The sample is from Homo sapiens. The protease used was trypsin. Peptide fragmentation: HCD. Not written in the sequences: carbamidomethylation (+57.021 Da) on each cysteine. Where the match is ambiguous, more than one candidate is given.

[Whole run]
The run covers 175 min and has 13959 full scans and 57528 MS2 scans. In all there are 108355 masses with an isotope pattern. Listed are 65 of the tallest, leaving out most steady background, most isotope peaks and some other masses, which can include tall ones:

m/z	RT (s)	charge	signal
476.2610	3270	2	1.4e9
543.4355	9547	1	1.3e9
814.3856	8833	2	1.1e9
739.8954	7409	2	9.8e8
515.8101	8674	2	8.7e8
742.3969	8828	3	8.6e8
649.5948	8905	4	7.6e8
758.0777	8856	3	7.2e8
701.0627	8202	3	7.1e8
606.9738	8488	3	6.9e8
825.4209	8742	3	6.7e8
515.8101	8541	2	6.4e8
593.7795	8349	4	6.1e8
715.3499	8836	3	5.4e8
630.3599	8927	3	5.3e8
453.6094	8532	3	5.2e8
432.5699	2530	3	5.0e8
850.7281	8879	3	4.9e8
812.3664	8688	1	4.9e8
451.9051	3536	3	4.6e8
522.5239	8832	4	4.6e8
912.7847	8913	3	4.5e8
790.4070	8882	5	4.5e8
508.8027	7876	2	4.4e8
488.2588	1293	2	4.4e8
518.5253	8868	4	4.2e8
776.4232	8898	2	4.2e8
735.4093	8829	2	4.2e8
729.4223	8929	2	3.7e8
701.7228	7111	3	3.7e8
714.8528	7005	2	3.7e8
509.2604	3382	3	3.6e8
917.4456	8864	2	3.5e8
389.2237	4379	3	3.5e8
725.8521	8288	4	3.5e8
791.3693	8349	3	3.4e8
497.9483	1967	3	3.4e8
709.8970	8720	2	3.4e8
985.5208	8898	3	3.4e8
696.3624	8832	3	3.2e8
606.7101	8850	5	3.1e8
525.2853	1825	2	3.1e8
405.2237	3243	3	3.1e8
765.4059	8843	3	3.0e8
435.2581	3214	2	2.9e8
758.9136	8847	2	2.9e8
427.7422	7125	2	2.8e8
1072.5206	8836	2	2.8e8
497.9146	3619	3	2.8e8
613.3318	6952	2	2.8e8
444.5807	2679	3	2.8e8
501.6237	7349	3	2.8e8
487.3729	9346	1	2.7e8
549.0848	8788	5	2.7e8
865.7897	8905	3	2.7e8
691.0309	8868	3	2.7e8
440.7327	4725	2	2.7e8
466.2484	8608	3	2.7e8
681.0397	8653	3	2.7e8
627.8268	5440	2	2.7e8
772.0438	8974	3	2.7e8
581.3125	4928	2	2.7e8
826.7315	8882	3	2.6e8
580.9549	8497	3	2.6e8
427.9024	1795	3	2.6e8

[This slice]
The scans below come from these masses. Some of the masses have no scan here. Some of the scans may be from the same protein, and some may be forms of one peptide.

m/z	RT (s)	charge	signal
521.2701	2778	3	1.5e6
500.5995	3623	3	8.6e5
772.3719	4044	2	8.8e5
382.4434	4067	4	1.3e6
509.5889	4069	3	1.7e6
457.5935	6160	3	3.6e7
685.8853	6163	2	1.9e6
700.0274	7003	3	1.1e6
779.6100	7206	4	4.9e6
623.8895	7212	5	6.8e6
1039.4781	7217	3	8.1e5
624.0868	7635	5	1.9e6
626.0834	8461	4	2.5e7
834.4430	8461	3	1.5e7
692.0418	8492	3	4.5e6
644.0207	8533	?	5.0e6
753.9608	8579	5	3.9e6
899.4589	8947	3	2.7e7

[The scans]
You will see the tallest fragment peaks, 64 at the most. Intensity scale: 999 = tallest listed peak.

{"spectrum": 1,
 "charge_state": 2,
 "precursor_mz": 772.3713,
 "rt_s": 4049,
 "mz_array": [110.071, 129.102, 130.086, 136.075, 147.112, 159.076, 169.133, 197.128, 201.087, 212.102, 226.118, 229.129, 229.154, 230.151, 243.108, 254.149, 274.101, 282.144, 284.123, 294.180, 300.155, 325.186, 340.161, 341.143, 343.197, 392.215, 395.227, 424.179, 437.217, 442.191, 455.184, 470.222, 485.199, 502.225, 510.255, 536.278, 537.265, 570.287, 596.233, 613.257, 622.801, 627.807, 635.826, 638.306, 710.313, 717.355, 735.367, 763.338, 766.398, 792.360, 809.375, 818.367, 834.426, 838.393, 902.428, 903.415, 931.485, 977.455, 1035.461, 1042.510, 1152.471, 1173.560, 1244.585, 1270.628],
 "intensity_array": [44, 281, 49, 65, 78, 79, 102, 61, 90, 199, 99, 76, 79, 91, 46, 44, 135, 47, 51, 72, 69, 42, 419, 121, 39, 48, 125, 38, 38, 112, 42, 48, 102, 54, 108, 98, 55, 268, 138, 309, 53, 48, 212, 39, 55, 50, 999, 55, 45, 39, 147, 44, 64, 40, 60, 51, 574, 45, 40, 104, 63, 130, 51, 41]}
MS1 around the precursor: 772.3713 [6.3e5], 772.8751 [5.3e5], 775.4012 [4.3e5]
Matched peaks:
735.367 → y6
931.485 → y8
340.161 → internal PNQ
613.257 → b6
570.287 → internal PQDTK
635.826 → y11 2+
212.102 → internal PN
809.375 → b8
596.233 → b6-NH3
274.101 → b3
395.227 → y3
341.143 → internal PQD
442.191 → internal PQDT
510.255 → y4
1042.510 → y9-NH3
485.199 → b5
169.133 → internal PV-CO
226.118 → internal QP
536.278 → internal PNQPV
230.151 → internal TK
159.076 → b2
294.180 → y2
834.426 → y7
197.128 → internal PV
710.313 → b7
537.265 → internal PVPQD
717.355 → y6-H2O
243.108 → internal NQ
325.186 → internal QPV
455.184 → internal DPNQ
1270.628 → y11
638.306 → y5
792.360 → b8-NH3
Best match: TGDPNQPVPQDTKF (confident)

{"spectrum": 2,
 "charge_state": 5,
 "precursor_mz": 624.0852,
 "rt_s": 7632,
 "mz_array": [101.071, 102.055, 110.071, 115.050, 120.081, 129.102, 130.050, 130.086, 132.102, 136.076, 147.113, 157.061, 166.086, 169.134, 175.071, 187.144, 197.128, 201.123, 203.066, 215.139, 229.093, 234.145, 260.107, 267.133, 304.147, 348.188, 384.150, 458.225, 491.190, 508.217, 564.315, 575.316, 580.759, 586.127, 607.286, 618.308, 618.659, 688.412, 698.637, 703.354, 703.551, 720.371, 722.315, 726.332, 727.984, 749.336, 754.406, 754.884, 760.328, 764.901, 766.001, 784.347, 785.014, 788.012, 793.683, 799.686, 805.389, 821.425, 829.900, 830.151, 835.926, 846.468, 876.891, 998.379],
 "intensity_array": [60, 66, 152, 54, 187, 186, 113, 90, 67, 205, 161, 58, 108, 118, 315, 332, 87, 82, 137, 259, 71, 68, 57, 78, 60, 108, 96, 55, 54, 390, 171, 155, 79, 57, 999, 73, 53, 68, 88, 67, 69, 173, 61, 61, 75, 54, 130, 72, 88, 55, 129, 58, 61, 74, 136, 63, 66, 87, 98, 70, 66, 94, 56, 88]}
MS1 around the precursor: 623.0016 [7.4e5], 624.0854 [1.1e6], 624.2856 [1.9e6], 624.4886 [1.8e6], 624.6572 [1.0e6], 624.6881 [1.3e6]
Matched peaks:
607.286 → y5
508.217 → y4
187.144 → internal TI-CO
175.071 → a2
215.139 → internal TI
120.081 → F immonium
129.102 → y1-H2O
720.371 → y6
147.113 → y1
110.071 → H immonium
203.066 → b2
766.001 → b20 3+
166.086 → y3-NH3 2+
348.188 → y3
130.086 → y1-NH3
197.128 → internal TI-H2O
821.425 → y7
727.984 → b19 3+
234.145 → y2
799.686 → b21 3+
726.332 → b12-H2O 2+
304.147 → y5 2+
260.107 → internal VC
491.190 → y4-NH3
Best match: DSNN[+0.9840]LCLHFNPRFNAHGDANTIVCNSK (doubtful); alternatively DSN[+0.9840]NLCLHFNPRFNAHGDANTIVCNSK (doubtful); alternatively DSNNLCLHFNPRFN[+0.9840]AHGDANTIVCNSK (doubtful); alternatively DSNNLCLHFNPRFNAHGDAN[+0.9840]TIVCNSK (doubtful)
The peaks do not settle the modification site.

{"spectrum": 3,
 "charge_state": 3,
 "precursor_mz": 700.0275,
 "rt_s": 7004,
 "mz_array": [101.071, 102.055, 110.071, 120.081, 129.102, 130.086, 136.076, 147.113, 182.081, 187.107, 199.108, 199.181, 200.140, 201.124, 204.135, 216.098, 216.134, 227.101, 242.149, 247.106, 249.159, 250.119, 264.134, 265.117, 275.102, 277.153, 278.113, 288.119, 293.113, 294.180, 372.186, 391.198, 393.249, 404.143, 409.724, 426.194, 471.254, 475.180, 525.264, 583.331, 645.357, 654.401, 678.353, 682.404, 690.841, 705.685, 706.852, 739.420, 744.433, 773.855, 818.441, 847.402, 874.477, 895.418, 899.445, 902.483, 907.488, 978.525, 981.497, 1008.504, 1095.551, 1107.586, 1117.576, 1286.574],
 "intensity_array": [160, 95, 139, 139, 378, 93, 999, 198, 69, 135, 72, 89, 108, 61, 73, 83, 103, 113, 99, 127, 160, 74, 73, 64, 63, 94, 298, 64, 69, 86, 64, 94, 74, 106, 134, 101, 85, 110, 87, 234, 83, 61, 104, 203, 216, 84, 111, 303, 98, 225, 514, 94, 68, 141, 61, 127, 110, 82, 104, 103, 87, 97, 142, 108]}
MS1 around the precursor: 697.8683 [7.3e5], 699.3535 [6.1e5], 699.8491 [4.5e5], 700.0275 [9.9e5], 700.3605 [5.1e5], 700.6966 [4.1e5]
Matched peaks:
136.076 → Y immonium
818.441 → y7
129.102 → y1-H2O
739.420 → b8
278.113 → internal NY
583.331 → b6
682.404 → b7
147.113 → y1
1117.576 → b11
120.081 → F immonium
409.724 → y7 2+
902.483 → b9
247.106 → internal YT-H2O
981.497 → y8
391.198 → internal AVGY
277.153 → y2-NH3
130.086 → y1-NH3
1095.551 → y9
525.264 → internal PDNVV
294.180 → y2
216.098 → internal TN
250.119 → internal NY-CO
393.249 → y3
265.117 → internal YT
654.401 → a7
Best match: LRGANAVGYTNYPDNVVFK (confident)

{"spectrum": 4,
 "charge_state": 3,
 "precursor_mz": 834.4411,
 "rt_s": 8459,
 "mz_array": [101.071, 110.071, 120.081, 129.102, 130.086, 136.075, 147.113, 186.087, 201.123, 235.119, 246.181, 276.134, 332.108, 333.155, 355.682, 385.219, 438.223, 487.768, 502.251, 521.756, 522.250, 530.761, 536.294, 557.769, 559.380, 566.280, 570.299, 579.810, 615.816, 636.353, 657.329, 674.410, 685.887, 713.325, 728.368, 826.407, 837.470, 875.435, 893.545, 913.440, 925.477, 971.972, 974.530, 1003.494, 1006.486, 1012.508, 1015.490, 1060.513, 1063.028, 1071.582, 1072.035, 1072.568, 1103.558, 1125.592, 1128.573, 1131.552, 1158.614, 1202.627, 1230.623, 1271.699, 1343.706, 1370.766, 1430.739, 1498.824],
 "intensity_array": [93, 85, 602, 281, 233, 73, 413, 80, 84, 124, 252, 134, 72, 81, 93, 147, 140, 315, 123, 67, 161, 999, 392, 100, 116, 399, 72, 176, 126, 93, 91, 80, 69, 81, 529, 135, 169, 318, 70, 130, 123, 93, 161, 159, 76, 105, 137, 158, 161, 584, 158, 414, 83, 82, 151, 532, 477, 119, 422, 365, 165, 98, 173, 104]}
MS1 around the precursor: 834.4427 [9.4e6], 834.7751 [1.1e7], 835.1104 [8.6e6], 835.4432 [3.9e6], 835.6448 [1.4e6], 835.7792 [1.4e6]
Matched peaks:
530.761 → b10 2+
120.081 → F immonium
1071.582 → y9
1131.552 → b11
728.368 → b7
1158.614 → y10
1230.623 → b12
147.113 → y1
566.280 → b11 2+
536.294 → y9 2+
1271.699 → y11
875.435 → b8
487.768 → y8 2+
129.102 → y1-H2O
246.181 → y2
130.086 → y1-NH3
579.810 → y10 2+
1430.739 → b14
837.470 → y7
1343.706 → b13
522.250 → b10-NH3 2+
974.530 → y8
1063.028 → b20-H2O 2+
1003.494 → b9
1060.513 → b10
1072.035 → b20 2+
1128.573 → b21 2+
385.219 → b3
438.223 → b8 2+
1015.490 → b19 2+
276.134 → internal FQ
615.816 → b12 2+
235.119 → internal PH
502.251 → b9 2+
1202.627 → a12
559.380 → y5
1498.824 → y14
557.769 → b11-NH3 2+
1370.766 → y12
101.071 → Q immonium
355.682 → b7-H2O 2+
636.353 → y11 2+
971.972 → b18 2+
657.329 → b6
110.071 → H immonium
201.123 → internal IS
1103.558 → a11
713.325 → internal PHYDSL
333.155 → internal FQG
186.087 → internal NA
674.410 → y6
1006.486 → b19-H2O 2+
136.075 → Y immonium
570.299 → b5
685.887 → y12 2+
521.756 → b10-H2O 2+
Best match: RLDNASAFQGAVISPHYDSLLVK (confident)

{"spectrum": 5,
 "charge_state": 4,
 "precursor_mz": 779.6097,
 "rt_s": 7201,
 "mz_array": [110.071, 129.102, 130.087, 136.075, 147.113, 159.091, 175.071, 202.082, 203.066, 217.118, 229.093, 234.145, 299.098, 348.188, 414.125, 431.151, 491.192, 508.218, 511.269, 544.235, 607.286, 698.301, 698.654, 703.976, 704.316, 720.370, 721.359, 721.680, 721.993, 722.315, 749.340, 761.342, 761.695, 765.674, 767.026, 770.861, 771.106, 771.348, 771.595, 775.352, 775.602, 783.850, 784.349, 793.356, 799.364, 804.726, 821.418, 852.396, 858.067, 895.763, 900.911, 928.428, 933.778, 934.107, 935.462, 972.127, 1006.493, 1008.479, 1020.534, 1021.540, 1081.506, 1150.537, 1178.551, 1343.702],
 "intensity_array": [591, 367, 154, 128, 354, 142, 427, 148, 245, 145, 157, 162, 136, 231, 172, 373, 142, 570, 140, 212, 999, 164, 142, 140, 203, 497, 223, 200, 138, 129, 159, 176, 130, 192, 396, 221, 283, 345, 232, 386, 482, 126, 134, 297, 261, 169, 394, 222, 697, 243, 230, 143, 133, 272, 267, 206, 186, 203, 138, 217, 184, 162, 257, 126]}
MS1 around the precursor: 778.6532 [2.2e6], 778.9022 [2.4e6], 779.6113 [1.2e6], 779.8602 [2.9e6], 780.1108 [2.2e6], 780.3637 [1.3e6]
Matched peaks:
607.286 → y5
858.067 → y22 3+
110.071 → H immonium
508.218 → y4
720.370 → y6
775.602 → p-NH3 4+ isotope
175.071 → a2
767.026 → y20 3+
821.418 → y7
775.352 → p-NH3 4+
431.151 → b4
129.102 → y1-H2O
147.113 → y1
934.107 → y24 3+ isotope
935.462 → y8
799.364 → b21 3+
1178.551 → y11
203.066 → b2
895.763 → y23 3+
348.188 → y3
900.911 → b15 2+
544.235 → b5
704.316 → b18 3+ isotope
765.674 → b20 3+
1006.493 → y9
1081.506 → y19 2+
414.125 → b4-NH3
804.726 → y21 3+
234.145 → y2
229.093 → internal NN
130.087 → y1-NH3
202.082 → internal SN
217.118 → y2-NH3
491.192 → y4-NH3
703.976 → b18 3+
299.098 → b3-H2O
933.778 → y24 3+
Best match: DSNNLCLHFNPRFNAHGDANTIVCNSK (confident)

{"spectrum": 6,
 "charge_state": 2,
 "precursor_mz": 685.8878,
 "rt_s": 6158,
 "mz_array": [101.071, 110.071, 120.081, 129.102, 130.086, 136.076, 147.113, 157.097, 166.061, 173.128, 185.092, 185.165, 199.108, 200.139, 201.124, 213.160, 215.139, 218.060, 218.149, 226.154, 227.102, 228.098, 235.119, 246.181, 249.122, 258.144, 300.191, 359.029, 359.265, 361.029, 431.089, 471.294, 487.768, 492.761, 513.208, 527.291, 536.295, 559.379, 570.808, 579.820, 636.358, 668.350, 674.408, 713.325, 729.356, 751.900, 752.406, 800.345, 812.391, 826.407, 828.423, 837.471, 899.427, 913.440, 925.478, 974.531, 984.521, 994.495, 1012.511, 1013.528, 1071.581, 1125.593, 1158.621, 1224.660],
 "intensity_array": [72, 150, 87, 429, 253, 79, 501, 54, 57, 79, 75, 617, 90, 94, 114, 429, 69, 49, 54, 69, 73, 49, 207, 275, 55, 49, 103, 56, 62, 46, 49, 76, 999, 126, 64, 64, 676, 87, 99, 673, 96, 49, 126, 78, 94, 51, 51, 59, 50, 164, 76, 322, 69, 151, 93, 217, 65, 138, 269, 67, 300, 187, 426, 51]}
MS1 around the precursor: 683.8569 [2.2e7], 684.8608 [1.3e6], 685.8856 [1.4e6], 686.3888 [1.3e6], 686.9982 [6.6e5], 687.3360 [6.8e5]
Against scan 4, the neutral mass is about 1130.54 Da lighter. The peaks in common include scan 4's y6, y7, y8, y8 2+, y9, y9 2+, y10 and y11 2+. Moved by the same mass: that scan's b13 to 213.160 (b2 here), b14 to 300.191 (b3 here).
Matched peaks:
487.768 → y8 2+
536.295 → y9 2+
185.165 → a2
147.113 → y1
129.102 → y1-H2O
213.160 → b2
1158.621 → y10
837.471 → y7
1071.581 → y9
246.181 → y2
1012.511 → b9
130.086 → y1-NH3
974.531 → y8
235.119 → internal PH
1125.593 → b10
110.071 → H immonium
994.495 → b9-H2O
674.408 → y6
201.124 → internal IS
300.191 → b3
570.808 → y10-H2O 2+
636.358 → y11 2+
559.379 → y5
136.076 → Y immonium
173.128 → internal IS-CO
713.325 → internal PHYDSL
185.092 → internal SP
899.427 → b8
984.521 → a9
513.208 → internal PHYD
527.291 → y9-H2O 2+
359.265 → y3
157.097 → internal SP-CO
1224.660 → b11
812.391 → b7
Best match: VISPHYDSLLVK (confident)

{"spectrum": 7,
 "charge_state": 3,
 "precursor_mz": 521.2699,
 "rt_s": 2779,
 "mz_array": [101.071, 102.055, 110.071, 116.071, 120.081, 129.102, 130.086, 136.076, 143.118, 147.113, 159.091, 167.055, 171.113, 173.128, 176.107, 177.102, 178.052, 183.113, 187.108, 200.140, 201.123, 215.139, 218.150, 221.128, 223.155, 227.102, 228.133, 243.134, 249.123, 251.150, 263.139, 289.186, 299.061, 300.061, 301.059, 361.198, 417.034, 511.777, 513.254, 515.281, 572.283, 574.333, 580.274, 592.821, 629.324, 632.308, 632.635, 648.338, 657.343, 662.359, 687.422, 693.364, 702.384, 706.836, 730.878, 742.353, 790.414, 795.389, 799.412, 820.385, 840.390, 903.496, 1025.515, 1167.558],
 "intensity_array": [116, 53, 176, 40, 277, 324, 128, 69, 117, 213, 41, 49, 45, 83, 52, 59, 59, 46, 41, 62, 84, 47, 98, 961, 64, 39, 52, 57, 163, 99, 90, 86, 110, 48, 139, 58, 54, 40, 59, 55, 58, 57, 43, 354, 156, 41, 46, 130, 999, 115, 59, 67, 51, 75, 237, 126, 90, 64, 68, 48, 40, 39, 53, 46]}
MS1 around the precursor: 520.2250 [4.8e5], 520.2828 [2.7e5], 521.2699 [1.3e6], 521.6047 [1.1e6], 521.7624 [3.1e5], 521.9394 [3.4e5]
Matched peaks:
657.343 → y13 2+
221.128 → a2
592.821 → y12 2+
129.102 → y1-H2O
120.081 → F immonium
730.878 → y14 2+
147.113 → y1
249.123 → b2
629.324 → y7
648.338 → y13-H2O 2+
130.086 → y1-NH3
143.118 → internal LG-CO
101.071 → Q immonium
218.150 → y2
289.186 → y3
201.123 → y2-NH3
200.140 → y2-H2O
515.281 → y5
102.055 → E immonium
228.133 → internal LGG
171.113 → internal LG
227.102 → internal PE
Best match: TFESRAQLGGPEAAK (confident)

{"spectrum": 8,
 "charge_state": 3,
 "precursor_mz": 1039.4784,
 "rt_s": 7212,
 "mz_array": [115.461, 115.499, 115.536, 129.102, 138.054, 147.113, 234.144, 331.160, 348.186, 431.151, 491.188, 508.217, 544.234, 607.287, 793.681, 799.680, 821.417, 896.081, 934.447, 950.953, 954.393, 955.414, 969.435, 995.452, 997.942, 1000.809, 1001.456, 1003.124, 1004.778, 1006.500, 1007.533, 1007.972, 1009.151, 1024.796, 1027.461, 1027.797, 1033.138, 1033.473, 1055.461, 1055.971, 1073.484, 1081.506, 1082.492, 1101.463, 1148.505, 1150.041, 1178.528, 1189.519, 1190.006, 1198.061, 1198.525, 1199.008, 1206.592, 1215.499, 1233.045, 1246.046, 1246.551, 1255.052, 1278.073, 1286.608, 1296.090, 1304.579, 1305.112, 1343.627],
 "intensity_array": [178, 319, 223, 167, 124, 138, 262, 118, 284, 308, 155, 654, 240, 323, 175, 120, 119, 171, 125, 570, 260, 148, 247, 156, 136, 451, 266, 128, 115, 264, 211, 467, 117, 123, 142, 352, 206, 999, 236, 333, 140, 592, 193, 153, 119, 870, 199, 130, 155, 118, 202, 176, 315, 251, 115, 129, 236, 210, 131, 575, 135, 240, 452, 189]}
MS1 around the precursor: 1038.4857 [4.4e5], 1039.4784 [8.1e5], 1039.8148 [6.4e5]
Matched peaks:
1033.473 → p-NH3 3+
1150.041 → y20 2+
508.217 → y4
1081.506 → y19 2+
1286.608 → y22 2+
950.953 → y17 2+
1007.972 → y18 2+
1055.971 → b18 2+ isotope
607.287 → y5
1206.592 → y21 2+
431.151 → b4
348.186 → y3
1006.500 → y9
234.144 → y2
954.393 → b8
1215.499 → b10
969.435 → b16 2+
544.234 → b5
1055.461 → b18 2+
1246.551 → b22-NH3 2+
1255.052 → b22 2+
1033.138 → p-H2O 3+
1198.525 → b21 2+
1178.528 → y11
1082.492 → b19-NH3 2+
129.102 → y1-H2O
1190.006 → b21-NH3 2+
491.188 → y4-NH3
1101.463 → b9
1073.484 → a9
147.113 → y1
997.942 → b17 2+
1296.090 → b23-NH3 2+
1278.073 → y22-NH3 2+
1189.519 → b21-H2O 2+
1246.046 → b22-H2O 2+
821.417 → y7
331.160 → y3-NH3
1198.061 → y21-NH3 2+
Best match: DSNNLCLHFNPRFNAHGDANTIVCNSK with an M+1 precursor (confident)

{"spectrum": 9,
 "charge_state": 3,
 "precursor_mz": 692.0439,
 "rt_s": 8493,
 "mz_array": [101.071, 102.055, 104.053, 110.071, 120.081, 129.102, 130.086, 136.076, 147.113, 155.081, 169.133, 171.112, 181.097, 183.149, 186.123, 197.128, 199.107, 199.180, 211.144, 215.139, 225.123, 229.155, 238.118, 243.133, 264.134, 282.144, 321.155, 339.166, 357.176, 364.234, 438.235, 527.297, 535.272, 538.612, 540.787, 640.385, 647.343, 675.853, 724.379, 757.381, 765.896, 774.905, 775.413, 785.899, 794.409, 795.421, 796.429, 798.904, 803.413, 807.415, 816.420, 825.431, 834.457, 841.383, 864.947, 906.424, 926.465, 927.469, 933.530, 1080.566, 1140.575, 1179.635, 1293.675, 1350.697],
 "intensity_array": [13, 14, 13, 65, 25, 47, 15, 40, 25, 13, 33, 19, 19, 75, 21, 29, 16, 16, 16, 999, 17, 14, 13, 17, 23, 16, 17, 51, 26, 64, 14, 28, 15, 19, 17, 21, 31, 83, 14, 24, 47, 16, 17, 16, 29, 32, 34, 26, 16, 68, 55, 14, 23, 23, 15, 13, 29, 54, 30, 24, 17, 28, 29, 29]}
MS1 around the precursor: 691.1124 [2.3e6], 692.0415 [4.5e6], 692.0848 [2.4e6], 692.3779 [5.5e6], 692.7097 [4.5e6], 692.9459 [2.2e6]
Matched peaks:
215.139 → y2
675.853 → b12 2+
183.149 → internal PI-CO
110.071 → H immonium
364.234 → b3
816.420 → b15-H2O 2+
765.896 → b14-H2O 2+
136.076 → Y immonium
647.343 → b11 2+
933.530 → b8
197.128 → y2-H2O
1293.675 → b11
1350.697 → b12
527.297 → b4
1179.635 → b10
357.176 → internal GPTT
1080.566 → b9
834.457 → b7
640.385 → b5
171.112 → internal LG
181.097 → internal PT-H2O
540.787 → b9 2+
775.413 → b14 2+ isotope
199.180 → a2
199.107 → internal PT
211.144 → internal PI
774.905 → b14 2+
864.947 → b16-H2O 2+
825.431 → b15 2+
724.379 → b13 2+
155.081 → internal GP
104.053 → M immonium
Best match: LLHYLGHVM[+15.9949]VNGPTTPIPV (confident)

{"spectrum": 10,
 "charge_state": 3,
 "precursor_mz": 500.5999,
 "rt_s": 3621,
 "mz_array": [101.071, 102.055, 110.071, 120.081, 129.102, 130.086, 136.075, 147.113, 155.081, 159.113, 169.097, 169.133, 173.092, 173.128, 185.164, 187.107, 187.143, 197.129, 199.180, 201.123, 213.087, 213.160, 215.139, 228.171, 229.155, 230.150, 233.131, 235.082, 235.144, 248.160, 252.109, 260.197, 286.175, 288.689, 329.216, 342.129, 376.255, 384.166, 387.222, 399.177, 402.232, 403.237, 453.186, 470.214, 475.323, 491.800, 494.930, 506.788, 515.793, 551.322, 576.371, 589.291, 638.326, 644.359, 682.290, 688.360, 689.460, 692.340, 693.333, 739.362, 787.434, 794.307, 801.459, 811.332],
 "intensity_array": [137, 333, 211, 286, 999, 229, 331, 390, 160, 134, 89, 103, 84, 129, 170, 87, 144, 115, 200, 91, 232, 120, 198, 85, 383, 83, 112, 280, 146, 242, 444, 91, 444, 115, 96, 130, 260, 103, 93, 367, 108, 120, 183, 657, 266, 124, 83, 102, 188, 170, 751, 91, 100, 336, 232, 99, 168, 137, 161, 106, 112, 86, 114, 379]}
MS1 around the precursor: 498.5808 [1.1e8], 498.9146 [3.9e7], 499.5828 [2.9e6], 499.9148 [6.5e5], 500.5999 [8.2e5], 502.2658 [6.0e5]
Matched peaks:
129.102 → y1-H2O
576.371 → y5
470.214 → b4
252.109 → b2
147.113 → y1
811.332 → b7
399.177 → b3
102.055 → E immonium
120.081 → F immonium
235.082 → b2-NH3
475.323 → y4
376.255 → y3
248.160 → y2
213.087 → internal PD
682.290 → b6
130.086 → y1-NH3
110.071 → H immonium
215.139 → internal LT
515.793 → y9 2+
453.186 → b4-NH3
689.460 → y6
187.143 → internal LT-CO
342.129 → internal PDE
173.128 → internal TV-CO
197.129 → internal LT-H2O
288.689 → y5 2+
506.788 → y9-H2O 2+
329.216 → internal TVK
201.123 → internal TV
169.097 → internal AP
794.307 → b7-NH3
228.171 → internal VK
230.150 → y2-H2O
Best match: NHFAPDELTVKTK (confident)

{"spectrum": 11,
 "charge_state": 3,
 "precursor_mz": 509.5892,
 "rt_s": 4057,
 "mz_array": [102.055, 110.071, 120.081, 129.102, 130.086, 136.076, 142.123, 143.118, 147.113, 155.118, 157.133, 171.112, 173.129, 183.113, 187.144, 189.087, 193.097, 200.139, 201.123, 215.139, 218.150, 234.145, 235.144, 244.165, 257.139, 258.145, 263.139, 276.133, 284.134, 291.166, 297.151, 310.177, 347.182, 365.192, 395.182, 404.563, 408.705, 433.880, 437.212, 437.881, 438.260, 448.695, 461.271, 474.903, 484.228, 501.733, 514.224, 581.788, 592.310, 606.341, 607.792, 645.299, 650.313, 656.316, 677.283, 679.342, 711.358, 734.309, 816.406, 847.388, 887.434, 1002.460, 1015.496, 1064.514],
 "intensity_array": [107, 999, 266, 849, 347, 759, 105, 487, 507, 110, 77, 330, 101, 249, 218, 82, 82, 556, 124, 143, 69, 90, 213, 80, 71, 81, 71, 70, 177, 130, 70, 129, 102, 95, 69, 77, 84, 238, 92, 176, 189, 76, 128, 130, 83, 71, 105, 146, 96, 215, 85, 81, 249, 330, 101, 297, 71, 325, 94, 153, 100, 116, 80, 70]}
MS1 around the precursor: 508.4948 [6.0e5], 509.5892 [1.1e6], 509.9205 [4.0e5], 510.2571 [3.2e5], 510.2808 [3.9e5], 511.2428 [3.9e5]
Matched peaks:
110.071 → H immonium
129.102 → y1-H2O
200.139 → a2
147.113 → y1
130.086 → y1-NH3
679.342 → y7
120.081 → F immonium
650.313 → y12 2+
433.880 → y12 3+
581.788 → y11 2+
291.166 → y3
461.271 → y5
347.182 → b3-H2O
887.434 → y9
592.310 → y6
365.192 → b3
816.406 → y8
234.145 → y2
408.705 → y8 2+
484.228 → internal HFQA
258.145 → internal LGS
1015.496 → y10
711.358 → b6
Best match: NLHFQAHSMGLGSK (confident)

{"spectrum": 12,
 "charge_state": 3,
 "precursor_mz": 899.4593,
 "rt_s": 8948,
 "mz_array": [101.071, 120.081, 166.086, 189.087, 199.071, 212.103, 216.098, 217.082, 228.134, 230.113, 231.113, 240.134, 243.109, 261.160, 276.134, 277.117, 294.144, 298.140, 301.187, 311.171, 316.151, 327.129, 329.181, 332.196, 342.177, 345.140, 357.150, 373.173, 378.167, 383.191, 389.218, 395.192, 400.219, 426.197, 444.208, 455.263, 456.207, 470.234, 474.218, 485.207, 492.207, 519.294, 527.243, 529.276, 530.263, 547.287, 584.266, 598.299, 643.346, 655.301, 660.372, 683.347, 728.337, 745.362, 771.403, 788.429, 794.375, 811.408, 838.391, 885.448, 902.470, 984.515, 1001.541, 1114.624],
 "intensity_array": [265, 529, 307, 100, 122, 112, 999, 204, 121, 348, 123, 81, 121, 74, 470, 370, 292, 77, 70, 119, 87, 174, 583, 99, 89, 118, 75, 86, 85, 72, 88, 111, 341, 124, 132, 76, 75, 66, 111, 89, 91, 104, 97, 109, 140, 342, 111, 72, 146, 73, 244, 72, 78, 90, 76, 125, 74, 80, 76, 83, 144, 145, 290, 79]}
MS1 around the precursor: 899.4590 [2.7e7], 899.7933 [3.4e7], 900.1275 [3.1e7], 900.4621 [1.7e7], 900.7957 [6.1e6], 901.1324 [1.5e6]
Matched peaks:
216.098 → b2
329.181 → b3
120.081 → F immonium
276.134 → y2-H2O
277.117 → y2-NH3
230.113 → internal TQ
547.287 → b5
400.219 → b4
166.086 → y1
294.144 → y2
1001.541 → b9
101.071 → Q immonium
660.372 → b6
217.082 → internal DT
327.129 → internal DTQ-H2O
643.346 → b6-NH3
984.515 → b9-NH3
902.470 → b8
530.263 → b5-NH3
444.208 → internal VDTQ
788.429 → b7
199.071 → b2-NH3
228.134 → internal NI
243.109 → internal QN
311.171 → b3-H2O
345.140 → internal DTQ
212.103 → internal TQ-H2O
395.192 → y3
529.276 → b5-H2O
519.294 → a5
189.087 → internal DT-CO
332.196 → internal IAF
492.207 → y4-H2O
342.177 → internal QNV
485.207 → internal NNQQ
389.218 → internal FLQ
316.151 → internal TVD
373.173 → internal GTVD
378.167 → y3-NH3
885.448 → b8-NH3
1114.624 → b10
298.140 → internal TVD-H2O
838.391 → y8
771.403 → b7-NH3
455.263 → internal LQNV
357.150 → internal NNQ
261.160 → internal FL
383.191 → b4-NH3
301.187 → a3
470.234 → internal LNNQ
Best match: TNIAFLQNVLNNQQFLAGTVDTQF (confident)

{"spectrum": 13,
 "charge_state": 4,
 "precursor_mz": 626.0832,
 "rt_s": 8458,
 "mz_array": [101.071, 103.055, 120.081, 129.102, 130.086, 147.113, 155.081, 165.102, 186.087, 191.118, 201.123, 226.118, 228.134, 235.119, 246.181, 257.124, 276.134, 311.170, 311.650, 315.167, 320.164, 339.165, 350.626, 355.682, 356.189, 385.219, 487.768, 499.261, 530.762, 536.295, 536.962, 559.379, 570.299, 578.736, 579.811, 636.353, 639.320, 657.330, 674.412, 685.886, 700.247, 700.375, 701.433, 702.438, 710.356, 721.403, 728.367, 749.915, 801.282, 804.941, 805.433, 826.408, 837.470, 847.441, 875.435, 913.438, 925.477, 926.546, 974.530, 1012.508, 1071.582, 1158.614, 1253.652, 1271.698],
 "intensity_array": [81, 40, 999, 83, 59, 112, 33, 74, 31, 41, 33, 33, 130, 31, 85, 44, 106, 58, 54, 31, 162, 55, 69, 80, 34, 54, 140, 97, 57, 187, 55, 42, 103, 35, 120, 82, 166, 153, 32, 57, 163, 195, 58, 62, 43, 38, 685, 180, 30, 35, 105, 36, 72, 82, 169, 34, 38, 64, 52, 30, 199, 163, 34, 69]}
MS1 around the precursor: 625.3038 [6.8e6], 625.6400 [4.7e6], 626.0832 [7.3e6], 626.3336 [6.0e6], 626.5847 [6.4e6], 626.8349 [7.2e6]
The same neutral mass as scan 4, at another charge and at about the same time. The peaks in common include that scan's y8 2+, y9, y9 2+, y10, y10 2+, y11, y11 2+ and y12 2+.
Matched peaks:
120.081 → F immonium
728.367 → b7
1071.582 → y9
700.375 → a7
536.295 → y9 2+
749.915 → y14 2+
875.435 → b8
639.320 → b6-H2O
1158.614 → y10
320.164 → b6-H2O 2+
657.330 → b6
487.768 → y8 2+
228.134 → internal GAV
579.811 → y10 2+
147.113 → y1
276.134 → internal FQ
805.433 → y15-NH3 2+
570.299 → b5
499.261 → b4
246.181 → y2
129.102 → y1-H2O
636.353 → y11 2+
847.441 → a8
101.071 → Q immonium
355.682 → b7-H2O 2+
837.470 → y7
1271.698 → y11
130.086 → y1-NH3
530.762 → b10 2+
685.886 → y12 2+
385.219 → b3
974.530 → y8
257.124 → internal QGA
710.356 → b7-H2O
559.379 → y5
721.403 → y13 2+
804.941 → y15-H2O 2+
201.123 → internal IS
674.412 → y6
186.087 → internal NA
235.119 → internal PH
Best match: RLDNASAFQGAVISPHYDSLLVK (confident)

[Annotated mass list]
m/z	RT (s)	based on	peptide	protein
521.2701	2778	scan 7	TFESRAQLGGPEAAK	HSPB1
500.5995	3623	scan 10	NHFAPDELTVKTK	HSPB1
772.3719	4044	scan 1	TGDPNQPVPQDTKF	NLGN1 (or a close relative)
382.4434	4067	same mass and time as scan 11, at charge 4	NLHFQAHSMGLGSK	PC
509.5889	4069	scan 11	NLHFQAHSMGLGSK	PC
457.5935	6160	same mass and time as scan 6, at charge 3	VISPHYDSLLVK	PC
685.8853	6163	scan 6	VISPHYDSLLVK	PC
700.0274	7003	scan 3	LRGANAVGYTNYPDNVVFK	PC
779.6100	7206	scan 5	DSNNLCLHFNPRFNAHGDANTIVCNSK	LGALS1
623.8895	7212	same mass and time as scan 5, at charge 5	DSNNLCLHFNPRFNAHGDANTIVCNSK	LGALS1
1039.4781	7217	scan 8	DSNNLCLHFNPRFNAHGDANTIVCNSK with an M+1 precursor	LGALS1
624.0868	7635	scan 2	DSNN[+0.9840]LCLHFNPRFNAHGDANTIVCNSK (only a guess)	LGALS1, if the peptide is right
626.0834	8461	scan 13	RLDNASAFQGAVISPHYDSLLVK	PC
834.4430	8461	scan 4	RLDNASAFQGAVISPHYDSLLVK	PC
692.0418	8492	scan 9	LLHYLGHVM[+15.9949]VNGPTTPIPV	PC
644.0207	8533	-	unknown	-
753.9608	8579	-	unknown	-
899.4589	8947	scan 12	TNIAFLQNVLNNQQFLAGTVDTQF	PC

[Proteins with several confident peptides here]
- Scans 3, 4, 6, 9, 11, 12 and 13: 6 peptides of Pyruvate carboxylase, mitochondrial (PC, P11498). These scans cover residues 406-428, 457-480, 500-518, 643-661 and 873-886 of its 1178 residues.
- Scans 7 and 10: 2 peptides of Heat shock protein beta-1 (HSPB1, P04792). These scans cover residues 102-114 and 184-198 of its 205 residues.